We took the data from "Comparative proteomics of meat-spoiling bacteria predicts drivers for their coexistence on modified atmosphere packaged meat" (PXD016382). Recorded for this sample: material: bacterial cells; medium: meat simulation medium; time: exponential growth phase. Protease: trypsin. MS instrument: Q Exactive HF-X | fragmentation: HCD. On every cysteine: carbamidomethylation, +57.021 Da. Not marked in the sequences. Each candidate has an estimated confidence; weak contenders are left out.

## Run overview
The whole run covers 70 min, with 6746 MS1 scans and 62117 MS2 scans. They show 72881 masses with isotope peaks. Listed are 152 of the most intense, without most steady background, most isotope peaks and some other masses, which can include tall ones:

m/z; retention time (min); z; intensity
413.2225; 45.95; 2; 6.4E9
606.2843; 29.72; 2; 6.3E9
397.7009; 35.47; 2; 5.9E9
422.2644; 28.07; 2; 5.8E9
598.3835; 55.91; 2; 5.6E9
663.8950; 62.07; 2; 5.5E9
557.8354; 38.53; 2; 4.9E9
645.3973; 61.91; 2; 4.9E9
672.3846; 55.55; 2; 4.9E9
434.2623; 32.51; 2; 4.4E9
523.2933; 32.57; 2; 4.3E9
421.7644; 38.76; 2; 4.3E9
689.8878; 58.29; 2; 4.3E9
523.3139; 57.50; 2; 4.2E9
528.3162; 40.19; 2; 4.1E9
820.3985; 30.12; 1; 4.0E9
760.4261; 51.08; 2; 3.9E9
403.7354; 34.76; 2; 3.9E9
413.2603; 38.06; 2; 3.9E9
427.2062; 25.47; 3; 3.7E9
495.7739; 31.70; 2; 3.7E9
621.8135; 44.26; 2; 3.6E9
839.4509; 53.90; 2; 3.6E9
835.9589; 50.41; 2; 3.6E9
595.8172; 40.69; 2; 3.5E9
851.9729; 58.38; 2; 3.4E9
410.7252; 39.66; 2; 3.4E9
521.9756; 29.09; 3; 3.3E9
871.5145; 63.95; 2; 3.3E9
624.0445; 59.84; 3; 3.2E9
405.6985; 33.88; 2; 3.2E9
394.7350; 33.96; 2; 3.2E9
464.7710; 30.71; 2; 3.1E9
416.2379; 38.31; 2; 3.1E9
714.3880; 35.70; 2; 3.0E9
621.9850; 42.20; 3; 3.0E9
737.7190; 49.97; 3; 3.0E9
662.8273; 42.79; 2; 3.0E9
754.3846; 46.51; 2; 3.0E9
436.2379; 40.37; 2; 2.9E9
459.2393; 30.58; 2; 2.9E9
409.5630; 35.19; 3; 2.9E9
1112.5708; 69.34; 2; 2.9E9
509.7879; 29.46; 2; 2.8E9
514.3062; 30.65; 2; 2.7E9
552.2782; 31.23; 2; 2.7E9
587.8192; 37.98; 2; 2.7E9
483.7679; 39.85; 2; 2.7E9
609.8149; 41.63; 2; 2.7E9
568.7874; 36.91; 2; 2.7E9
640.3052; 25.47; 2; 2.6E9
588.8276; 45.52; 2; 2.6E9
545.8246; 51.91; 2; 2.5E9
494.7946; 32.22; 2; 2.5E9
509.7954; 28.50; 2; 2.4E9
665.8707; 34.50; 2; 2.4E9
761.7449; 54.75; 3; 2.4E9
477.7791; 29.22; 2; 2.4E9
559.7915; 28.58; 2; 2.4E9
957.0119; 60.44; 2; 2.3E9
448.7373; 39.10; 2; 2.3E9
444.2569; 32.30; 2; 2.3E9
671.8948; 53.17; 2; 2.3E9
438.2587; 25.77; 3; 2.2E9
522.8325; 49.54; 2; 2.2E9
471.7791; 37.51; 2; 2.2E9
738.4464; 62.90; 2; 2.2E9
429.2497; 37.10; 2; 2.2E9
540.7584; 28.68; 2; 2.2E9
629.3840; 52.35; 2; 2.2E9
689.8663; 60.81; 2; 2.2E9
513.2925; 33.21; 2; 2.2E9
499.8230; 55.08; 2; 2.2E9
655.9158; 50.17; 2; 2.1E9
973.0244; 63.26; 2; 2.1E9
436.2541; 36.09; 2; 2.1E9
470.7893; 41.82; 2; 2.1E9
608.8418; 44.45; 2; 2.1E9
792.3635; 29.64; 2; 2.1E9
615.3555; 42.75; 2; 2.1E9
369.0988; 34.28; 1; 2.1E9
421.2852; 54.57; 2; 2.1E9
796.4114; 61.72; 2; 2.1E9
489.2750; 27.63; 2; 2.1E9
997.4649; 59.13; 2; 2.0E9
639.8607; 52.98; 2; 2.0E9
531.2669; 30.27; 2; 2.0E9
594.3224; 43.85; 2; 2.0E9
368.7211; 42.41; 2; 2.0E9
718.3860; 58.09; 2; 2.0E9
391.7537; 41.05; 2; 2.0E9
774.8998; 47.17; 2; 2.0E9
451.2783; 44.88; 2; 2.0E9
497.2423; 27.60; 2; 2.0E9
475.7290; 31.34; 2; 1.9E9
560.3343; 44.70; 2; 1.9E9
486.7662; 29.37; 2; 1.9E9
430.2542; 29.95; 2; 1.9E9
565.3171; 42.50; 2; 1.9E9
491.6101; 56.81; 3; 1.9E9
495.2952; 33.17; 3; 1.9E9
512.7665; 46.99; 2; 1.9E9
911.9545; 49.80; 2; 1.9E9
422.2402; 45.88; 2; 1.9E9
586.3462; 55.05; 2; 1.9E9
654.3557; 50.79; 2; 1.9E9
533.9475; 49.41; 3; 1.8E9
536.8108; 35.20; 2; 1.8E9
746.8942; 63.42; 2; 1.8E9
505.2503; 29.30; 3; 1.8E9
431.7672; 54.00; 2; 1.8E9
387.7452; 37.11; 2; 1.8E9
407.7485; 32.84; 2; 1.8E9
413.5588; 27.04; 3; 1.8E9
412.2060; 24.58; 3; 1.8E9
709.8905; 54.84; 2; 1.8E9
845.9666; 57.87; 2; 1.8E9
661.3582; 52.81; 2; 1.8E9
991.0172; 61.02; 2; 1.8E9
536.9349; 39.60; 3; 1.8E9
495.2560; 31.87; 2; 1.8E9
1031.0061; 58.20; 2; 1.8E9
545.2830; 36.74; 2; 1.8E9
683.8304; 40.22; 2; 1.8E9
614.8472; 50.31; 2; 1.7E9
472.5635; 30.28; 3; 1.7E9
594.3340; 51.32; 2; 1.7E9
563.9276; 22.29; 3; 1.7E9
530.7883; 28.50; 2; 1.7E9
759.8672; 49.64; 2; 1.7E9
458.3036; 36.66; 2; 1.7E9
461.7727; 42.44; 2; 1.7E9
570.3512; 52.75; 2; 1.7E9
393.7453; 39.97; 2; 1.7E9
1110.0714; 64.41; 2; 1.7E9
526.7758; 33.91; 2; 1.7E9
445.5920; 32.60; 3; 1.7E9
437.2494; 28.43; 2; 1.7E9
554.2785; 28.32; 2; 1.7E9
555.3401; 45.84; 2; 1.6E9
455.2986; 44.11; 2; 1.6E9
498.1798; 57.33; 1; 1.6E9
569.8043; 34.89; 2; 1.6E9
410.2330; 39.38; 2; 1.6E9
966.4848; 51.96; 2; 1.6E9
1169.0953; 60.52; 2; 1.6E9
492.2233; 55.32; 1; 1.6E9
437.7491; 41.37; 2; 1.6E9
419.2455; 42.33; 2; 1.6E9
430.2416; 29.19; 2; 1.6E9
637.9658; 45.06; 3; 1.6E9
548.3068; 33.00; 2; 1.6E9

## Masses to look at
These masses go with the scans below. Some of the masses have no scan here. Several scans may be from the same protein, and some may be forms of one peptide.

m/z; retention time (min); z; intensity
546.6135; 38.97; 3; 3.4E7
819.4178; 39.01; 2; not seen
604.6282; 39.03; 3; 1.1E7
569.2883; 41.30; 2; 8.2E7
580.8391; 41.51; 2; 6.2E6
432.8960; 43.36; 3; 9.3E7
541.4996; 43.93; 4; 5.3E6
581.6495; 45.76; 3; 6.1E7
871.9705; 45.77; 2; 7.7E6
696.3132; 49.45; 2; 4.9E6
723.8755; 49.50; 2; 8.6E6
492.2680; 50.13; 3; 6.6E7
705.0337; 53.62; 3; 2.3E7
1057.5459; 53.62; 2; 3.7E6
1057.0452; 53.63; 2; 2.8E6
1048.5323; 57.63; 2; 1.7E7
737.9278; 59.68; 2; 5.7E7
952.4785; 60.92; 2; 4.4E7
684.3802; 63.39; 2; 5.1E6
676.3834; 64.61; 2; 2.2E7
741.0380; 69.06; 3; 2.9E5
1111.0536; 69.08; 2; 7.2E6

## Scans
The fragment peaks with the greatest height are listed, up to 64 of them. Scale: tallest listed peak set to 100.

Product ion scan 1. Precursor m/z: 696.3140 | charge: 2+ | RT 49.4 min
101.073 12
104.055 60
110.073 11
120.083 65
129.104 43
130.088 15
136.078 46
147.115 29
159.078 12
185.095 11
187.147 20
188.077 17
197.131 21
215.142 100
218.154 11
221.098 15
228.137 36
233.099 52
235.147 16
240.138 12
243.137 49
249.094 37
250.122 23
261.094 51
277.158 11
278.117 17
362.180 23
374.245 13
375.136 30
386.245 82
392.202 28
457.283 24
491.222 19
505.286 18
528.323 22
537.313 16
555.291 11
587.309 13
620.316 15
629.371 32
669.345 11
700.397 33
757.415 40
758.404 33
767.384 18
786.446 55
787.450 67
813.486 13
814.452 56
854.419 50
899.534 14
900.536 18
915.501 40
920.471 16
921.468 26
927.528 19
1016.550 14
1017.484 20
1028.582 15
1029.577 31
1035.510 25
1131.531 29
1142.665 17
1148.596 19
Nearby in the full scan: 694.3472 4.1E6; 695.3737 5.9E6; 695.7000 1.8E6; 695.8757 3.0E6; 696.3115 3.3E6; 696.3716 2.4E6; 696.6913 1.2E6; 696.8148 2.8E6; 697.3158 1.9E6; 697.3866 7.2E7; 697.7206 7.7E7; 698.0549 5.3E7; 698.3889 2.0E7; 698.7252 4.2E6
Matched peaks: y_1 +K = 147.12 | y_3 +NM = 392.20 | y_4 +I = 505.29 | y_5 +D = 620.32 | y_6 +F = 767.38 | y_7 +S = 854.42 | y_8 +Y = 1017.48 | y_9 +N = 1131.53 | b_2 +ME = 261.09 | b_3 +N = 375.14 | y_1-H2O = 129.10 | y_1-NH3 = 130.09 | a_2 = 233.10 | M immonium = 104.06 | F immonium = 120.08 | Y immonium = 136.08
Top candidate: MENYSFDINMK [0.99]

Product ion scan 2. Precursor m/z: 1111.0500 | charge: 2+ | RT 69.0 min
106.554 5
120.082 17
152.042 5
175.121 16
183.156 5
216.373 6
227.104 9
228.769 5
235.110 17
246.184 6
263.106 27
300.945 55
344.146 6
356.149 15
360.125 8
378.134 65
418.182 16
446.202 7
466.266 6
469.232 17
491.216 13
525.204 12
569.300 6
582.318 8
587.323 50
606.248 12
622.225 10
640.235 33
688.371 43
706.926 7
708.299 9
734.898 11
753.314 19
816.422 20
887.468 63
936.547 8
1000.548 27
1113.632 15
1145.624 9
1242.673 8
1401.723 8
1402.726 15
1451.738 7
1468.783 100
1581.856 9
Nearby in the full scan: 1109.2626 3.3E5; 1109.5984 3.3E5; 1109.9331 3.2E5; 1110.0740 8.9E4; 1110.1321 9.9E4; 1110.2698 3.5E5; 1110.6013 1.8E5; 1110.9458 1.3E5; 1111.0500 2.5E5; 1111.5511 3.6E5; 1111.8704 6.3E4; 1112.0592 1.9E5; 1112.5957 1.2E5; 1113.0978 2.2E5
Matched peaks: y_1 +R = 175.12 | y_5 = 587.32 | y_6 +T = 688.37 | y_7 +Q = 816.42 | y_8 +A = 887.47 | y_9 +I = 1000.55 | y_10 +L = 1113.63 | y_11 +E = 1242.67 | y_13 +PE = 1468.78 | y_13^2+ = 734.90 | y_14 +L = 1581.86 | b_2 +DF = 263.11 | b_3 +D = 378.13 | b_4 +F = 525.20 | b_5 +D = 640.24 | b_6 +L = 753.31 | y_5-H2O = 569.30 | y_13-NH3 = 1451.74 | b_3-H2O = 360.13 | b_5-H2O = 622.23 | a_2 = 235.11 | int(PE) = 227.10 | int(PEE) = 356.15 | int(LPEE) = 469.23 | int(DFDL) = 491.22 | int(PEELI) = 582.32 | F immonium = 120.08
Top candidate: DFDFDLPEELIAQTPLSDR [0.99]

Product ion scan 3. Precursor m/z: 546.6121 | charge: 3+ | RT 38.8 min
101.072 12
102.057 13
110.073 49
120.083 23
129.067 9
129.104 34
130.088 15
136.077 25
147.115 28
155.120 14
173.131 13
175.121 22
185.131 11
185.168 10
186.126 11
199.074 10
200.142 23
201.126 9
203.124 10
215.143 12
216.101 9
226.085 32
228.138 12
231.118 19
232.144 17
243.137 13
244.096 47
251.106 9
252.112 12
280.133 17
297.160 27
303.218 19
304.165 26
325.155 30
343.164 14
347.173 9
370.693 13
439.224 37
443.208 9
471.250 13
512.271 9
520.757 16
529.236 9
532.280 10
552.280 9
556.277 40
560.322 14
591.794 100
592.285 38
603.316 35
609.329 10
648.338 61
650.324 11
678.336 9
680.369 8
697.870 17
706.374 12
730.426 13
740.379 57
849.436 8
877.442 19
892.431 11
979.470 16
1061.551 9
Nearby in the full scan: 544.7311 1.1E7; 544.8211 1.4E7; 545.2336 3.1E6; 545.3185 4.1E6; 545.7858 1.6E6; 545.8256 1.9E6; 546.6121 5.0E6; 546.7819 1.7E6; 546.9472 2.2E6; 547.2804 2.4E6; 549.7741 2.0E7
Matched peaks: y_1 +R = 175.12 | y_2 +E = 304.17 | y_4 +VE = 532.28 | y_5 +A = 603.32 | y_6 +H = 740.38 | y_6^2+ = 370.69 | y_7 +H = 877.44 | y_7^2+ = 439.22 | y_8^2+ +Y = 520.76 | y_9^2+ +A = 556.28 | y_10^2+ +A = 591.79 | y_11^2+ +L = 648.34 | y_12^2+ +V = 697.87 | b_2 +EN = 244.10 | b_3 +V = 343.16 | b_2-H2O = 226.09 | b_3-H2O = 325.16 | a_1 = 102.06 | a_2 = 216.10 | int(LA) = 185.13 | int(AAYH) = 443.21 | H immonium = 110.07 | Y immonium = 136.08
Top candidate: ENVLAAYHHAVEER [0.99]

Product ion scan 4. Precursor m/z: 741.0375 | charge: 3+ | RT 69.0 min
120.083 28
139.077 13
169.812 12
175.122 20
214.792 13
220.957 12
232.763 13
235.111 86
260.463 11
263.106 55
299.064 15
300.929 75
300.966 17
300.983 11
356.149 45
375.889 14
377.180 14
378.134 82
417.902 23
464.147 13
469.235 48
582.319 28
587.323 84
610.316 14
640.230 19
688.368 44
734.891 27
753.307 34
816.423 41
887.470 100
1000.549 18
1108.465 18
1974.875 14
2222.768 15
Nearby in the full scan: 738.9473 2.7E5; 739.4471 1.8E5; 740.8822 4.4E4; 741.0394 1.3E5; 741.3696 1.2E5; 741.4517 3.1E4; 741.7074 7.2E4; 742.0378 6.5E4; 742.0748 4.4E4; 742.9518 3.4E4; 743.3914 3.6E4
The same neutral mass as scan 2, in a different charge state and at about the same time. Recurring here: scan 2's b_6, y_1, y_5, y_6, y_7, y_8, y_9 and y_13^2+.
Matched peaks: y_1 +R = 175.12 | y_3 +SD = 377.18 | y_5 +PL = 587.32 | y_6 +T = 688.37 | y_7 +Q = 816.42 | y_8 +A = 887.47 | y_9 +I = 1000.55 | y_13^2+ = 734.89 | b_2 +DF = 263.11 | b_3 +D = 378.13 | b_5 +FD = 640.23 | b_6 +L = 753.31 | b_9 +PEE = 1108.47 | a_2 = 235.11 | int(PEE) = 356.15 | int(LPEE) = 469.24 | int(PEELI) = 582.32 | F immonium = 120.08
Top candidate: DFDFDLPEELIAQTPLSDR [0.99]

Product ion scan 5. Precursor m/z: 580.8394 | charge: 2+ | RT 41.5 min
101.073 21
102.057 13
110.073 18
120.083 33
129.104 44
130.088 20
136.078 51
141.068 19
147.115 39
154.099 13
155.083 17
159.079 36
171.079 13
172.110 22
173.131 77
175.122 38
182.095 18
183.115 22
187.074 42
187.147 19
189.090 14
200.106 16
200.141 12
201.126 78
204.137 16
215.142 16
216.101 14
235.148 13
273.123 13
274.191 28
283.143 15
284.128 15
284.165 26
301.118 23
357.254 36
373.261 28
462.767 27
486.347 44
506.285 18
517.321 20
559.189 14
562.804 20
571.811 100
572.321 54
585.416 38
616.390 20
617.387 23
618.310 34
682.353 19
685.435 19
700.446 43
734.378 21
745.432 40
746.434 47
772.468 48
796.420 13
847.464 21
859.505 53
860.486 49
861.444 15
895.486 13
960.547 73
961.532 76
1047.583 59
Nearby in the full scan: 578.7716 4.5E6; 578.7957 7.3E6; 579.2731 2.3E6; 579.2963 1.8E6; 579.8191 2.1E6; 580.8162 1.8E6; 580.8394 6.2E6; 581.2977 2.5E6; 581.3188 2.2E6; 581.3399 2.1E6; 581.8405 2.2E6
Matched peaks: y_1 +K = 147.12 | y_3 +PI = 357.25 | y_6 +ITN = 685.44 | y_7 +S = 772.47 | y_8 +S = 859.51 | y_9 +T = 960.55 | y_10 +S = 1047.58 | b_2 +IS = 201.13 | y_1-H2O = 129.10 | y_1-NH3 = 130.09 | b_2-H2O = 183.12 | b_3-H2O = 284.17 | a_2 = 173.13 | prec-NH3^2+ = 572.32
Top candidate: ISTSSITNPIK [0.99]
Another precursor seems to contribute: QATCDVLVVR (2+), giving y_1 = 175.12 | b_2 = 200.11 | y_2 = 274.19 | y_3 = 373.26 | y_4 = 486.35 | y_5 = 585.42 | y_6 = 700.45 | y_8 = 961.53

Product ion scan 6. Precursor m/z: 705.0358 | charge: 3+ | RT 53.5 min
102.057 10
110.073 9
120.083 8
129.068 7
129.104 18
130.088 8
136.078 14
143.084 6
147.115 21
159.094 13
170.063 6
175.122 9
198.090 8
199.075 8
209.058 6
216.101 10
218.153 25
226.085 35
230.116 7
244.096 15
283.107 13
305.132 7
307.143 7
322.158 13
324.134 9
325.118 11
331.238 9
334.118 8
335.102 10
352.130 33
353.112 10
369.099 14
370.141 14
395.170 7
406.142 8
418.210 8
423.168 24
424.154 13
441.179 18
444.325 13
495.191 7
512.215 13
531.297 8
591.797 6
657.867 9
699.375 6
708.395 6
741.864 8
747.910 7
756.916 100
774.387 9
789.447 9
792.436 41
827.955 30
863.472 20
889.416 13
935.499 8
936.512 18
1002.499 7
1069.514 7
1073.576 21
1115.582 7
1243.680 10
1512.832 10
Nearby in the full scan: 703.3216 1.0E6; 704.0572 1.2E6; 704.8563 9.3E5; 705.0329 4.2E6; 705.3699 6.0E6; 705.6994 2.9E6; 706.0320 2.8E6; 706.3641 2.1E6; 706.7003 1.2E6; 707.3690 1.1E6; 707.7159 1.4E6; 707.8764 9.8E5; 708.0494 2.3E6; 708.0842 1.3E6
Matched peaks: y_1 +K = 147.12 | y_2 +A = 218.15 | y_3 +L = 331.24 | y_4 +L = 444.33 | y_7 +TED = 789.45 | y_8 +F = 936.51 | y_9 +H = 1073.58 | y_11 +GL = 1243.68 | y_12^2+ +A = 657.87 | y_13^2+ +T = 708.40 | y_14 +P = 1512.83 | y_14^2+ = 756.92 | y_15^2+ +A = 792.44 | y_16^2+ +A = 827.96 | y_17^2+ +A = 863.47 | y_19^2+ +GS = 935.50 | b_2 +EN = 244.10 | y_1-H2O = 129.10 | y_1-NH3 = 130.09 | y_14-H2O^2+ = 747.91 | b_2-H2O = 226.09 | b_3-H2O = 283.11 | b_4-H2O = 370.14 | b_5-H2O = 441.18 | b_6-H2O = 512.22 | a_1 = 102.06 | a_2 = 216.10 | int(AG) = 129.07 | int(AA) = 143.08 | int(SAA) = 230.12 | H immonium = 110.07 | F immonium = 120.08
Top candidate: ENGSAAAPTAGLHFTEDLLAK [0.99]

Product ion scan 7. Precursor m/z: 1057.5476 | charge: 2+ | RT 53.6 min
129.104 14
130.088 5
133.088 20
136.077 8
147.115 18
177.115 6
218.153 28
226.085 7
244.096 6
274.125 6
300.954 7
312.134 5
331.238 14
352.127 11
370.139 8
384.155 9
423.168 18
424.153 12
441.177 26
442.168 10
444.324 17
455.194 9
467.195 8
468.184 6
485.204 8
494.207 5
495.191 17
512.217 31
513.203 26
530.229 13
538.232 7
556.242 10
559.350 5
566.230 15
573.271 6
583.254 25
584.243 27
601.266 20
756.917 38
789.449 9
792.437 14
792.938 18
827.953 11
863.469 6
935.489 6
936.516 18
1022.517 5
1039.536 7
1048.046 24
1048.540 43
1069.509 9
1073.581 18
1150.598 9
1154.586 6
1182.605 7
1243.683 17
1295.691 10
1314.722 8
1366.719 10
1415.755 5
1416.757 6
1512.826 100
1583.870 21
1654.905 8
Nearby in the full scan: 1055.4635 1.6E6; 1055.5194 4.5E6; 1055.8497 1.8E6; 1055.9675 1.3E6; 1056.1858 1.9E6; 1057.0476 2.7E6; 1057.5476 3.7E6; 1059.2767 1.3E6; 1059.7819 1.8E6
Matched peaks: y_1 +K = 147.12 | y_2 +A = 218.15 | y_3 +L = 331.24 | y_4 +L = 444.32 | y_5 +D = 559.35 | y_7 +TE = 789.45 | y_8 +F = 936.52 | y_9 +H = 1073.58 | y_11 +GL = 1243.68 | y_12 +A = 1314.72 | y_14 +PT = 1512.83 | y_14^2+ = 756.92 | y_15 +A = 1583.87 | y_15^2+ = 792.44 | y_16 +A = 1654.91 | y_16^2+ = 827.95 | y_17^2+ +A = 863.47 | b_2 +EN = 244.10 | b_6 = 530.23 | b_7 +A = 601.27 | y_1-H2O = 129.10 | y_1-NH3 = 130.09 | b_2-H2O = 226.09 | b_4-H2O = 370.14 | b_5-H2O = 441.18 | b_5-NH3 = 442.17 | b_6-H2O = 512.22 | b_6-NH3 = 513.20 | b_7-H2O = 583.25 | b_7-NH3 = 584.24 | a_7 = 573.27 | prec-H2O^2+ = 1048.05 | prec-NH3^2+ = 1048.54 | y_15^2+ M+1 = 792.94
Top candidate: ENGSAAAPTAGLHFTEDLLAK at M+1 [0.99]

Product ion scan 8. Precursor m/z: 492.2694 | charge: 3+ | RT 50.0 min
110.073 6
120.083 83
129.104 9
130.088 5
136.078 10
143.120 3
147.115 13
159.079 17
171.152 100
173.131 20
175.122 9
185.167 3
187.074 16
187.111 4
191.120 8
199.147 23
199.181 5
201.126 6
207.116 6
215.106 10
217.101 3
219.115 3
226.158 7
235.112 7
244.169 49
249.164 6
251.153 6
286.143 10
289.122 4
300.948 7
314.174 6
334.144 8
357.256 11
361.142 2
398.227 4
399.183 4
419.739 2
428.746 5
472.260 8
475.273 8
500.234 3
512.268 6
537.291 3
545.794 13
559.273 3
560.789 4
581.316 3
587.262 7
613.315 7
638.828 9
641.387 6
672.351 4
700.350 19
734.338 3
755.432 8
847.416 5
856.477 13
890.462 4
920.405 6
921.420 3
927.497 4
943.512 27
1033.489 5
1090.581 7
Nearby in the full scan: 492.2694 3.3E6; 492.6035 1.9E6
Matched peaks: y_1 +K = 147.12 | y_2 +P = 244.17 | y_3 +L = 357.26 | y_5 +FH = 641.39 | y_6 +N = 755.43 | y_7 +T = 856.48 | y_7^2+ = 428.75 | y_8 +S = 943.51 | y_8^2+ = 472.26 | y_9 +F = 1090.58 | y_9^2+ = 545.79 | y_10^2+ +A = 581.32 | y_11^2+ +D = 638.83 | b_2 +VV = 199.15 | b_3 +D = 314.17 | y_1-H2O = 129.10 | y_1-NH3 = 130.09 | y_2-H2O = 226.16 | y_7-H2O^2+ = 419.74 | a_2 = 171.15 | int(DA-CO) = 159.08 | int(DA) = 187.07 | int(VD-CO) = 187.11 | int(AF-CO) = 191.12 | int(FS-CO) = 207.12 | int(VD) = 215.11 | int(FS-H2O) = 217.10 | int(AF) = 219.12 | int(FS) = 235.11 | int(HL) = 251.15 | int(VDA) = 286.14 | int(DAF) = 334.14 | int(FHL) = 398.23 | int(NFH) = 399.18 | int(TNFH) = 500.23 | int(NFHL) = 512.27 | H immonium = 110.07 | F immonium = 120.08
Top candidate: VVDAFSTNFHLPK [0.99]

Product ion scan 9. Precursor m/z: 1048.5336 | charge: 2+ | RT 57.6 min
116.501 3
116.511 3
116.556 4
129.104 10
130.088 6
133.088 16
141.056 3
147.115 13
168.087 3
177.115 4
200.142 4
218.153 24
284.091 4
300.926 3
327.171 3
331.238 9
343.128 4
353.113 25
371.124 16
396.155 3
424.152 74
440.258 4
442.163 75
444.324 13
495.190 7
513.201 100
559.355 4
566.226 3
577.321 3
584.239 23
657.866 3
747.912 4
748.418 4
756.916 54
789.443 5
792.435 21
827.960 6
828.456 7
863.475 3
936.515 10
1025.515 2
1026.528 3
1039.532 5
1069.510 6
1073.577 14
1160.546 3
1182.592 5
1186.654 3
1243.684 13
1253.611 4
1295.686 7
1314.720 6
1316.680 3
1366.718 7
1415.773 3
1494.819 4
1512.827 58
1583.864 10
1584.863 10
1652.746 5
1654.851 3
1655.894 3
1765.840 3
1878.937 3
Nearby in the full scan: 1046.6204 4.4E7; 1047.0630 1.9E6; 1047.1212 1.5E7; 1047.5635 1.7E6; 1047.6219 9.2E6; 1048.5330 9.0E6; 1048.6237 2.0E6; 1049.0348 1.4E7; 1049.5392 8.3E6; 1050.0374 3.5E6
Compared with scan 6, the neutral mass is about 17.03 Da lighter. The peaks in common include that scan's y_9, y_11, y_12^2+, y_14, y_14^2+, y_15^2+, y_16^2+ and y_17^2+.
Matched peaks: y_1 +K = 147.12 | y_2 +A = 218.15 | y_3 +L = 331.24 | y_4 +L = 444.32 | y_5 +D = 559.36 | y_7 +TE = 789.44 | y_8 +F = 936.52 | y_9 +H = 1073.58 | y_10 +L = 1186.65 | y_11 +G = 1243.68 | y_12 +A = 1314.72 | y_12^2+ = 657.87 | y_13 +T = 1415.77 | y_14 +P = 1512.83 | y_14^2+ = 756.92 | y_15 +A = 1583.86 | y_15^2+ = 792.44 | y_16^2+ +A = 827.96 | y_17^2+ +A = 863.48 | b_3 +EN[Ammonia-loss]G = 284.09 | b_4 +S = 371.12 | b_5 +A = 442.16 | b_6 +A = 513.20 | b_7 +A = 584.24 | b_13 = 1160.55 | b_17 = 1652.75 | b_18 +L = 1765.84 | y_1-H2O = 129.10 | y_1-NH3 = 130.09 | y_2-H2O = 200.14 | y_14-H2O = 1494.82 | y_14-H2O^2+ = 747.91 | b_4-H2O = 353.11 | b_5-H2O = 424.15 | b_6-H2O = 495.19 | b_7-H2O = 566.23 | a_4 = 343.13 | prec-H2O^2+ = 1039.53 | int(PTAG) = 327.17 | int(PTAGL) = 440.26 | int(PTAGLH) = 577.32 | y_14-H2O^2+ M+1 = 748.42 | y_16^2+ M+1 = 828.46 | y_15 M+1 = 1584.86
Top candidate: EN[Ammonia-loss]GSAAAPTAGLHFTEDLLAK [0.70]

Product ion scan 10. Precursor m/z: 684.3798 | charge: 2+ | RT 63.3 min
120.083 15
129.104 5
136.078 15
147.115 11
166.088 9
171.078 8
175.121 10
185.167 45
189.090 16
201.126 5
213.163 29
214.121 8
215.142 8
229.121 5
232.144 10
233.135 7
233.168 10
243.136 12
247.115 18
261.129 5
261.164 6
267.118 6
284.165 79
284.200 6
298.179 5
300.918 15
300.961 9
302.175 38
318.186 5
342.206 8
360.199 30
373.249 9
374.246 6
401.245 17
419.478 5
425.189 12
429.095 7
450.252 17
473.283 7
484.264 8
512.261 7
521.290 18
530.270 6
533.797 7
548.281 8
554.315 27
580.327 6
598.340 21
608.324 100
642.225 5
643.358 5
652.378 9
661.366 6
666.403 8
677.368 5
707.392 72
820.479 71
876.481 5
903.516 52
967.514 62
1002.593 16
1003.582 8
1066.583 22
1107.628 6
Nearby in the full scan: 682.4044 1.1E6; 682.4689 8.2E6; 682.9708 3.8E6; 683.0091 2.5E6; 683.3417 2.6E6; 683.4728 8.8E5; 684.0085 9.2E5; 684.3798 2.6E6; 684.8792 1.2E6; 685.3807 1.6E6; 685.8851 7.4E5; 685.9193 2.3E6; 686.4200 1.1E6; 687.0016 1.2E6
Matched peaks: y_1 +R = 175.12 | y_2 +G = 232.14 | y_4 +FA = 450.25 | y_5 +A = 521.29 | y_6 +S = 608.32 | y_7 +V = 707.39 | y_8 +L = 820.48 | y_9 +M[Oxidation] = 967.51 | y_9^2+ = 484.26 | y_10 +V = 1066.58 | y_10^2+ = 533.80 | b_2 +ST = 189.09 | b_3 +L = 302.18 | b_4 +V = 401.25 | b_5 +M[Oxidation] = 548.28 | b_6 +L = 661.37 | y_9-CH4SO = 903.52 | y_10-CH4SO = 1002.59 | b_2-H2O = 171.08 | b_3-H2O = 284.17 | b_5-H2O = 530.27 | b_6-H2O = 643.36 | a_4 = 373.25 | prec-CH4SO^2+ = 652.38 | int(LV-CO) = 185.17 | int(LV) = 213.16 | int(TL) = 215.14 | int(M[Oxidation]L-CO) = 233.14 | int(VM[Oxidation]) = 247.12 | int(M[Oxidation]L) = 261.13 | int(LVM[Oxidation]) = 360.20 | int(LVM[Oxidation]L) = 473.28 | F immonium = 120.08
Top candidate: STLVM[Oxidation]LVSAFAGR [0.99]

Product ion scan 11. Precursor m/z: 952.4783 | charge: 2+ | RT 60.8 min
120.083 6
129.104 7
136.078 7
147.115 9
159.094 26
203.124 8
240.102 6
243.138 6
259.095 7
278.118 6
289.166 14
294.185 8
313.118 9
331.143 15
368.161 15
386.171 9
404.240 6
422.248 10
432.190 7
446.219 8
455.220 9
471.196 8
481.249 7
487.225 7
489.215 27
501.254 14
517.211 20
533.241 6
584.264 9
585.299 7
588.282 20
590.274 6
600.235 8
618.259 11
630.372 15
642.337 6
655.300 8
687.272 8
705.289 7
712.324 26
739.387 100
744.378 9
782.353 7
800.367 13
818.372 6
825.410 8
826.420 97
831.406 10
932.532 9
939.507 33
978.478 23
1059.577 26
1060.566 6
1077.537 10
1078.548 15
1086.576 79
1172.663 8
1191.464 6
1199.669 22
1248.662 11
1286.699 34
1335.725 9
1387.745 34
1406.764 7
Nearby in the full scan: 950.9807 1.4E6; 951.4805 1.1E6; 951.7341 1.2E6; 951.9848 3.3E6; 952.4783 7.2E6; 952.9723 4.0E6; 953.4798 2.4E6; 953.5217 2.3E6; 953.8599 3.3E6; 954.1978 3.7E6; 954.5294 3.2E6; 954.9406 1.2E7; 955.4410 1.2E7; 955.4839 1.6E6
Matched peaks: y_1 +K = 147.12 | y_2 +F = 294.19 | y_3 +Q = 422.25 | y_5 +GY = 642.34 | y_6 +P = 739.39 | y_7 +S = 826.42 | y_8 +I = 939.51 | y_9 +F = 1086.58 | y_10 +I = 1199.67 | y_11 +S = 1286.70 | y_12 +T = 1387.75 | b_5 = 517.21 | b_6 +T = 618.26 | b_7 +S = 705.29 | b_8 +I = 818.37 | y_1-H2O = 129.10 | b_4-H2O = 313.12 | b_8-H2O = 800.37 | a_5 = 489.22 | int(SGW) = 331.14 | int(SGWT) = 432.19 | F immonium = 120.08 | Y immonium = 136.08 | W immonium = 159.09
Top candidate: ADSGWTSIFISPGYQFK [0.99]
Another precursor seems to contribute: EQQIAYLPNAFPISWK (2+), giving b_3 = 386.17 | y_5 = 630.37 | y_9 = 1059.58 | y_10 = 1172.66 | y_11 = 1335.73 | y_12 = 1406.76

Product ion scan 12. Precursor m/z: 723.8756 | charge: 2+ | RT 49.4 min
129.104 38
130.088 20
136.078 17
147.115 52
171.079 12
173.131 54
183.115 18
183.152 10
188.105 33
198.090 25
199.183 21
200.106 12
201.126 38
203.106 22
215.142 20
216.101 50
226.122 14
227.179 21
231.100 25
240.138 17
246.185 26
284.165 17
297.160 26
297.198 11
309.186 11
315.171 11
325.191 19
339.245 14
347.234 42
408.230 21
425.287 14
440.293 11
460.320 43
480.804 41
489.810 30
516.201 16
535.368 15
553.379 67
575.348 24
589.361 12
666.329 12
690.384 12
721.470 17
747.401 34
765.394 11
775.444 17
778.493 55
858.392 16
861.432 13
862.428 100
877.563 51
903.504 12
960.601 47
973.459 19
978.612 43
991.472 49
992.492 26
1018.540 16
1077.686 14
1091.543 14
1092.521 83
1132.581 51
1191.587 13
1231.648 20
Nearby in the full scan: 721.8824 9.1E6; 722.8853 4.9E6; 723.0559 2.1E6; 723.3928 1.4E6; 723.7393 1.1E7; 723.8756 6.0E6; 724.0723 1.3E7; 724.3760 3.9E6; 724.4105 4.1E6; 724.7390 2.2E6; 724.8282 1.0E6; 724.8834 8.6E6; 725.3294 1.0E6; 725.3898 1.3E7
Matched peaks: y_1 +K = 147.12 | y_2 +V = 246.19 | y_4 +TL = 460.32 | y_5 +E = 589.36 | y_6 +W = 775.44 | y_7 +Q = 903.50 | y_8 +D = 1018.54 | y_9 +N = 1132.58 | y_10 +V = 1231.65 | b_2 +NT = 216.10 | b_3 +V = 315.17 | b_7 = 858.39 | y_1-H2O = 129.10 | y_1-NH3 = 130.09 | b_2-H2O = 198.09 | b_3-H2O = 297.16 | a_2 = 188.11
Top candidate: NTVNDQWETLVK [0.98]

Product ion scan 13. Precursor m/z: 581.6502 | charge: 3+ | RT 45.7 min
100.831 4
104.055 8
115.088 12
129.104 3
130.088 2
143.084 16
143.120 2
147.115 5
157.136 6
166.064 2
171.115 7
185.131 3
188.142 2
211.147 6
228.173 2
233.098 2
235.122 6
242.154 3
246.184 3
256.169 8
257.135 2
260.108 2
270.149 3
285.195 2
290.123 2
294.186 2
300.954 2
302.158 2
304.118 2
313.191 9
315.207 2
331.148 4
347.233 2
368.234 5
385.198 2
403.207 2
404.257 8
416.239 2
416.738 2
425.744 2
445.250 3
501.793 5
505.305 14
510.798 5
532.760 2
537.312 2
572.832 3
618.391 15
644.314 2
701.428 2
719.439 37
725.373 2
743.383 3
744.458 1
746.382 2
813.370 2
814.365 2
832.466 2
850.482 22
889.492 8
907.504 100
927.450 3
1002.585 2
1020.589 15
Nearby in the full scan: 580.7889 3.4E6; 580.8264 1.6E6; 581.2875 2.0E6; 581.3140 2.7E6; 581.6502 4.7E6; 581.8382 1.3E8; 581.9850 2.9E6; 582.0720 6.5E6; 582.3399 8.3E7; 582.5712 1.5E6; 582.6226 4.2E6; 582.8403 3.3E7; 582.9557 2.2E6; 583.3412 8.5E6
Matched peaks: y_1 +K = 147.12 | y_3 +PA = 315.21 | y_1-NH3 = 130.09
Top candidate: NTVNDQWETLVKPAK [0.60]

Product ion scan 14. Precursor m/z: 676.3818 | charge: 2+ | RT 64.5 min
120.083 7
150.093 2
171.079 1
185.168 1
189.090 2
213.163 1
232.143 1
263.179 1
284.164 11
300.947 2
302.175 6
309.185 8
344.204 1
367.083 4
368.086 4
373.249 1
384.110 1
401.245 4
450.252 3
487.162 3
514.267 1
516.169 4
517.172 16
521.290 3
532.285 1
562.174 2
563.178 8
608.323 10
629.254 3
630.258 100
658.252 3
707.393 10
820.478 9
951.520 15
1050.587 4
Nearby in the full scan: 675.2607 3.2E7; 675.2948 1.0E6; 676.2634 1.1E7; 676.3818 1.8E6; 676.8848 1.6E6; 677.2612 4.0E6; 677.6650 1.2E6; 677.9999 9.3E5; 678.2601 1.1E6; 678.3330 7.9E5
Relative to scan 10, this peptide measures about 16.00 Da lighter. Shared peaks include scan 10's b_3, b_4, y_2, y_4, y_5, y_6, y_7 and y_8. Shifted by that mass: that scan's b_5 to 532.29, y_9 to 951.52, y_10 to 1050.59.
Matched peaks: y_2 +GR = 232.14 | y_4 +FA = 450.25 | y_5 +A = 521.29 | y_6 +S = 608.32 | y_7 +V = 707.39 | y_8 +L = 820.48 | y_9 +M = 951.52 | y_10 +V = 1050.59 | b_2 +ST = 189.09 | b_3 +L = 302.18 | b_4 +V = 401.25 | b_5 +M = 532.29 | b_2-H2O = 171.08 | b_3-H2O = 284.16 | a_4 = 373.25 | int(LVM) = 344.20 | F immonium = 120.08
Top candidate: STLVMLVSAFAGR [0.99]

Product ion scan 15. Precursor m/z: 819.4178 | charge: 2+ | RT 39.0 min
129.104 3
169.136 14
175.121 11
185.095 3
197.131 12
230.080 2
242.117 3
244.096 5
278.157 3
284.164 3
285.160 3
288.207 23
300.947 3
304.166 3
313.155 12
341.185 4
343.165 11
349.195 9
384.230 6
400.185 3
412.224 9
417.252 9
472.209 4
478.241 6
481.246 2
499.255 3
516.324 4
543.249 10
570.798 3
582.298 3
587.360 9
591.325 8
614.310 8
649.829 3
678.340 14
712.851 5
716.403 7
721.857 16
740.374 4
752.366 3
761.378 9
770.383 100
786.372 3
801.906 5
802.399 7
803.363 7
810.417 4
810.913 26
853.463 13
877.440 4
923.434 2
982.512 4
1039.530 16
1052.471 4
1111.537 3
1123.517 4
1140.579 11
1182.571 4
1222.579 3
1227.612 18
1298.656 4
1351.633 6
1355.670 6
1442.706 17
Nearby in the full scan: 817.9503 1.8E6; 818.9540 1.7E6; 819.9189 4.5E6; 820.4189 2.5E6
The same neutral mass as scan 3, in a different charge state and at about the same time. Recurring here: scan 3's b_2, b_3, y_1, y_2, y_6 and y_7.
Matched peaks: y_1 +R = 175.12 | y_2 +E = 304.17 | y_6 = 740.37 | y_7 +H = 877.44 | y_9 +AY = 1111.54 | y_10 +A = 1182.57 | b_2 +EN = 244.10 | b_3 +V = 343.17 | b_7 = 761.38 | prec-H2O^2+ = 810.42 | prec-NH3^2+ = 810.91
Top candidate: ENVLAAYHHAVEER [0.90]

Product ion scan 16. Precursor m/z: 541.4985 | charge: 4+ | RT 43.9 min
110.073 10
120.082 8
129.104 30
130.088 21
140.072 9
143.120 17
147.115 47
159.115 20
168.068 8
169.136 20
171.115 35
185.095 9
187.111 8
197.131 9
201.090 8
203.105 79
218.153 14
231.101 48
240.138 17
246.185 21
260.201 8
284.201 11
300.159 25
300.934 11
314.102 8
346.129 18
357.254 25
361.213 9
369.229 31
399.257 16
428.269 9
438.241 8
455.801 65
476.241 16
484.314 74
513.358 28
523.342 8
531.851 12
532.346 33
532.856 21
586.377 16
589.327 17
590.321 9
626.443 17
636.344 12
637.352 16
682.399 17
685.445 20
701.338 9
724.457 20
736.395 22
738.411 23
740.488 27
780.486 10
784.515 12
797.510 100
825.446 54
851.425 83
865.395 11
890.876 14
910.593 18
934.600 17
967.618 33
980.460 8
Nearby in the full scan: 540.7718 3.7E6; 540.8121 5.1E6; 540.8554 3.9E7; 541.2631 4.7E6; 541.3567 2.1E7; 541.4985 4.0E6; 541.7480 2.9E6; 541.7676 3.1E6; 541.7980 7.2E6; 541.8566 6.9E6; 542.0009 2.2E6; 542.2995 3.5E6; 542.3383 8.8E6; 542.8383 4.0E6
Matched peaks: no assignments
Top candidate: unknown

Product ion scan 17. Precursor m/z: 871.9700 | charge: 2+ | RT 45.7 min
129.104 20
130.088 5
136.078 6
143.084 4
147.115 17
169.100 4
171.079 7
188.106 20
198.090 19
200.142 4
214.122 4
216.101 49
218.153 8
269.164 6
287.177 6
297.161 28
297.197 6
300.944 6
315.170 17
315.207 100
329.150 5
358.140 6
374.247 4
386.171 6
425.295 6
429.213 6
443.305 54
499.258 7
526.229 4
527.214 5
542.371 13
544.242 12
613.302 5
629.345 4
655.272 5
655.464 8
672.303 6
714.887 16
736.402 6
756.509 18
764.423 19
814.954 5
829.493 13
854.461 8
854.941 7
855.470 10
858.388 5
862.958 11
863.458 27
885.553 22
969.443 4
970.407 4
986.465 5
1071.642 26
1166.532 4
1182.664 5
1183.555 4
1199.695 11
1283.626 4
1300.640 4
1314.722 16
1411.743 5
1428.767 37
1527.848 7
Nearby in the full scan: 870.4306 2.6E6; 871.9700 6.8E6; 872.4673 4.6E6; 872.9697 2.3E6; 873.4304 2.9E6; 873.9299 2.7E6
Against scan 12, the neutral mass is about 296.19 Da heavier. Recurring here: that scan's b_2, b_3, b_7 and y_1. Moved by the same mass: that scan's y_2 to 542.37 (y_5 here), y_4 to 756.51 (y_7 here), y_5 to 885.55 (y_8 here), y_6 to 1071.64 (y_9 here), y_7 to 1199.70 (y_10 here).
Matched peaks: y_1 +K = 147.12 | y_2 +A = 218.15 | y_3 +P = 315.21 | y_4 +K = 443.31 | y_5 +V = 542.37 | y_6 +L = 655.46 | y_7 +T = 756.51 | y_8 +E = 885.55 | y_9 +W = 1071.64 | y_10 +Q = 1199.70 | y_11 +D = 1314.72 | y_12 +N = 1428.77 | y_12^2+ = 714.89 | y_13 +V = 1527.85 | y_13^2+ = 764.42 | y_14^2+ +T = 814.95 | b_2 +NT = 216.10 | b_3 +V = 315.17 | b_4 +N = 429.21 | b_5 +D = 544.24 | b_6 +Q = 672.30 | b_7 +W = 858.39 | b_11 = 1300.64 | y_1-H2O = 129.10 | y_1-NH3 = 130.09 | y_2-H2O = 200.14 | y_3-H2O = 297.20 | y_4-H2O = 425.30 | y_10-NH3 = 1182.66 | y_12-NH3 = 1411.74 | b_2-H2O = 198.09 | b_3-H2O = 297.16 | b_5-H2O = 526.23 | b_5-NH3 = 527.21 | b_6-NH3 = 655.27 | b_8-NH3 = 970.41 | b_10-H2O = 1183.56 | a_2 = 188.11 | a_3 = 287.18 | prec-H2O^2+ = 862.96 | prec-NH3^2+ = 863.46 | int(PA) = 169.10 | int(VN) = 214.12 | int(VND) = 329.15 | int(NDQ) = 358.14
Top candidate: NTVNDQWETLVKPAK [0.99]

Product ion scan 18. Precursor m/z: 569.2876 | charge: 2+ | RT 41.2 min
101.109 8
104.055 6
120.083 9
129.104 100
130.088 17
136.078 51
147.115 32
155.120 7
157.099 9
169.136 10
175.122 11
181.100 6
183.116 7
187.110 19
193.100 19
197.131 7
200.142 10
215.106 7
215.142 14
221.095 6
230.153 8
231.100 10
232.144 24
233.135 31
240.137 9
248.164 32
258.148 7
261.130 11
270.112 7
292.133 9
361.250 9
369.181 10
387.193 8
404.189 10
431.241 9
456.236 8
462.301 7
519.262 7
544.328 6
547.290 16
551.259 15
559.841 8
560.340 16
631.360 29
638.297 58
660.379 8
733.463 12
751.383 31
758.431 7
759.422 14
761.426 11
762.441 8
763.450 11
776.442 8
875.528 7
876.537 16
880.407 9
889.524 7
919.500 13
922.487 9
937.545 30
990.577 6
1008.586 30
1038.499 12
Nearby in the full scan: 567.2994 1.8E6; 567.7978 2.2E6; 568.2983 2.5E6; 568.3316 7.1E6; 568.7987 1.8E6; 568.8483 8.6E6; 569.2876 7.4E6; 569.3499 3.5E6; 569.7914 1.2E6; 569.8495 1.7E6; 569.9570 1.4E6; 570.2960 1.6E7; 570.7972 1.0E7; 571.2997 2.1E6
Matched peaks: y_1 +R = 175.12 | y_2 +G = 232.14 | y_4 +GD = 404.19 | y_5 +F = 551.26 | y_6 +S = 638.30 | y_7 +I = 751.38 | y_10 +GTE = 1038.50 | b_2 +VG = 157.10 | b_3 +T = 258.15 | b_4 +E = 387.19 | b_3-H2O = 240.14 | b_4-H2O = 369.18 | a_2 = 129.10 | a_3 = 230.15 | int(SFG) = 292.13 | F immonium = 120.08
Top candidate: VGTEISFGDGR [0.99]
Another precursor seems to contribute: KAGFGTLTLTK (2+), giving y_1 = 147.12 | b_2 = 200.14 | y_2 = 248.16 | y_3 = 361.25 | y_4 = 462.30 | b_8 = 776.44 | b_9 = 889.52 | y_9 = 937.55 | b_10 = 990.58 | y_10 = 1008.59

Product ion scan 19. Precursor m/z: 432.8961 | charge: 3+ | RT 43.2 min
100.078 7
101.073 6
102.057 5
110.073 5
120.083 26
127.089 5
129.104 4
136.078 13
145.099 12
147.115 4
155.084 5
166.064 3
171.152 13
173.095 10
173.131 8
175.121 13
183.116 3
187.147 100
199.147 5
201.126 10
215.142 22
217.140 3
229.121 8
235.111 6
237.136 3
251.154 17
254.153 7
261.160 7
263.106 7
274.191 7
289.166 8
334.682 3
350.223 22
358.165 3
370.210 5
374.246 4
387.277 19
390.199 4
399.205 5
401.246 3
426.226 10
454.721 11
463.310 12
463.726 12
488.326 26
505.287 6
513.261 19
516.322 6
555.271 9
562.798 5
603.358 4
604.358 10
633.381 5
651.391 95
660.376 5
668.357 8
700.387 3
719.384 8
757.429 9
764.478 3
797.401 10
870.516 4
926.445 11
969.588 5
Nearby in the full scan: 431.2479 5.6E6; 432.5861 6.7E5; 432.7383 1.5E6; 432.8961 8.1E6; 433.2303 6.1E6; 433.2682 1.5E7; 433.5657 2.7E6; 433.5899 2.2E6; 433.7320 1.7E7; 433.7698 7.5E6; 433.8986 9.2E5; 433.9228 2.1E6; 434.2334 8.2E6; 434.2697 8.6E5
Matched peaks: y_1 +R = 175.12 | y_3 +GG = 289.17 | y_4 +H = 426.23 | y_5 +E = 555.27 | y_6 +L = 668.36 | y_6^2+ = 334.68 | y_7 +E = 797.40 | y_7^2+ = 399.21 | y_8 +E = 926.45 | y_8^2+ = 463.73 | y_9^2+ +V = 513.26 | y_10^2+ +V = 562.80 | b_2 +AT = 173.10 | y_7-H2O^2+ = 390.20 | y_8-H2O^2+ = 454.72 | b_2-H2O = 155.08 | b_3-H2O = 254.15 | a_2 = 145.10 | int(VEE) = 358.17 | E immonium = 102.06 | H immonium = 110.07
Top candidate: ATVVEELEHGGR [0.99]
Another precursor seems to contribute: FDVMINK (2+), giving y_1 = 147.12 | y_2 = 261.16 | b_2 = 263.11 | y_3 = 374.25 | y_4 = 505.29 | y_5 = 604.36 | y_6 = 719.38

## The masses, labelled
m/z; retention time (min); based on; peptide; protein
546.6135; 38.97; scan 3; ENVLAAYHHAVEER; queA
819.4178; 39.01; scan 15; ENVLAAYHHAVEER; queA
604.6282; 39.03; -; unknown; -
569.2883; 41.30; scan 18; VGTEISFGDGR; queA
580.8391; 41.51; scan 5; ISTSSITNPIK; MarR family transcriptional regulator (A0A2R8A379)
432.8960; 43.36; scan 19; ATVVEELEHGGR; queA
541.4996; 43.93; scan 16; unknown; -
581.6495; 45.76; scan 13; NTVNDQWETLVKPAK (uncertain); queA, if the peptide is right
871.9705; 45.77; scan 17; NTVNDQWETLVKPAK; queA
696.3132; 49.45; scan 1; MENYSFDINMK; MarR family transcriptional regulator (A0A2R8A379)
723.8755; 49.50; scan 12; NTVNDQWETLVK; queA
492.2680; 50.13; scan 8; VVDAFSTNFHLPK; queA
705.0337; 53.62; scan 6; ENGSAAAPTAGLHFTEDLLAK; queA
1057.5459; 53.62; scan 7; ENGSAAAPTAGLHFTEDLLAK at M+1; queA
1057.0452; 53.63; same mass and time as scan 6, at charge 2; ENGSAAAPTAGLHFTEDLLAK; queA
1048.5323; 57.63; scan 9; EN[Ammonia-loss]GSAAAPTAGLHFTEDLLAK (uncertain); queA, if the peptide is right
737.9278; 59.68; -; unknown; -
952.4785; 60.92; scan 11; ADSGWTSIFISPGYQFK; queA
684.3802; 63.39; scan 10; STLVM[Oxidation]LVSAFAGR; queA
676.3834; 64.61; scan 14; STLVMLVSAFAGR; queA
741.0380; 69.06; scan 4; DFDFDLPEELIAQTPLSDR; queA
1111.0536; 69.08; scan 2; DFDFDLPEELIAQTPLSDR; queA

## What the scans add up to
- Scans 1 and 5: 2 peptides of MarR family transcriptional regulator (CKN69_05925, A0A2R8A379). These scans cover residues 1-11 and 60-70 of its 170 residues.
- Scans 2, 3, 4, 6, 7, 8, 10, 11, 12, 14, 15, 17, 18 and 19: 10 peptides of S-adenosylmethionine:tRNA ribosyltransferase-isomerase (queA, A0AAW8RC43). These scans cover residues 6-24, 87-101, 105-115, 118-129, 172-192 and 274-330 of its 343 residues. Scans 9 and 13 may belong here too.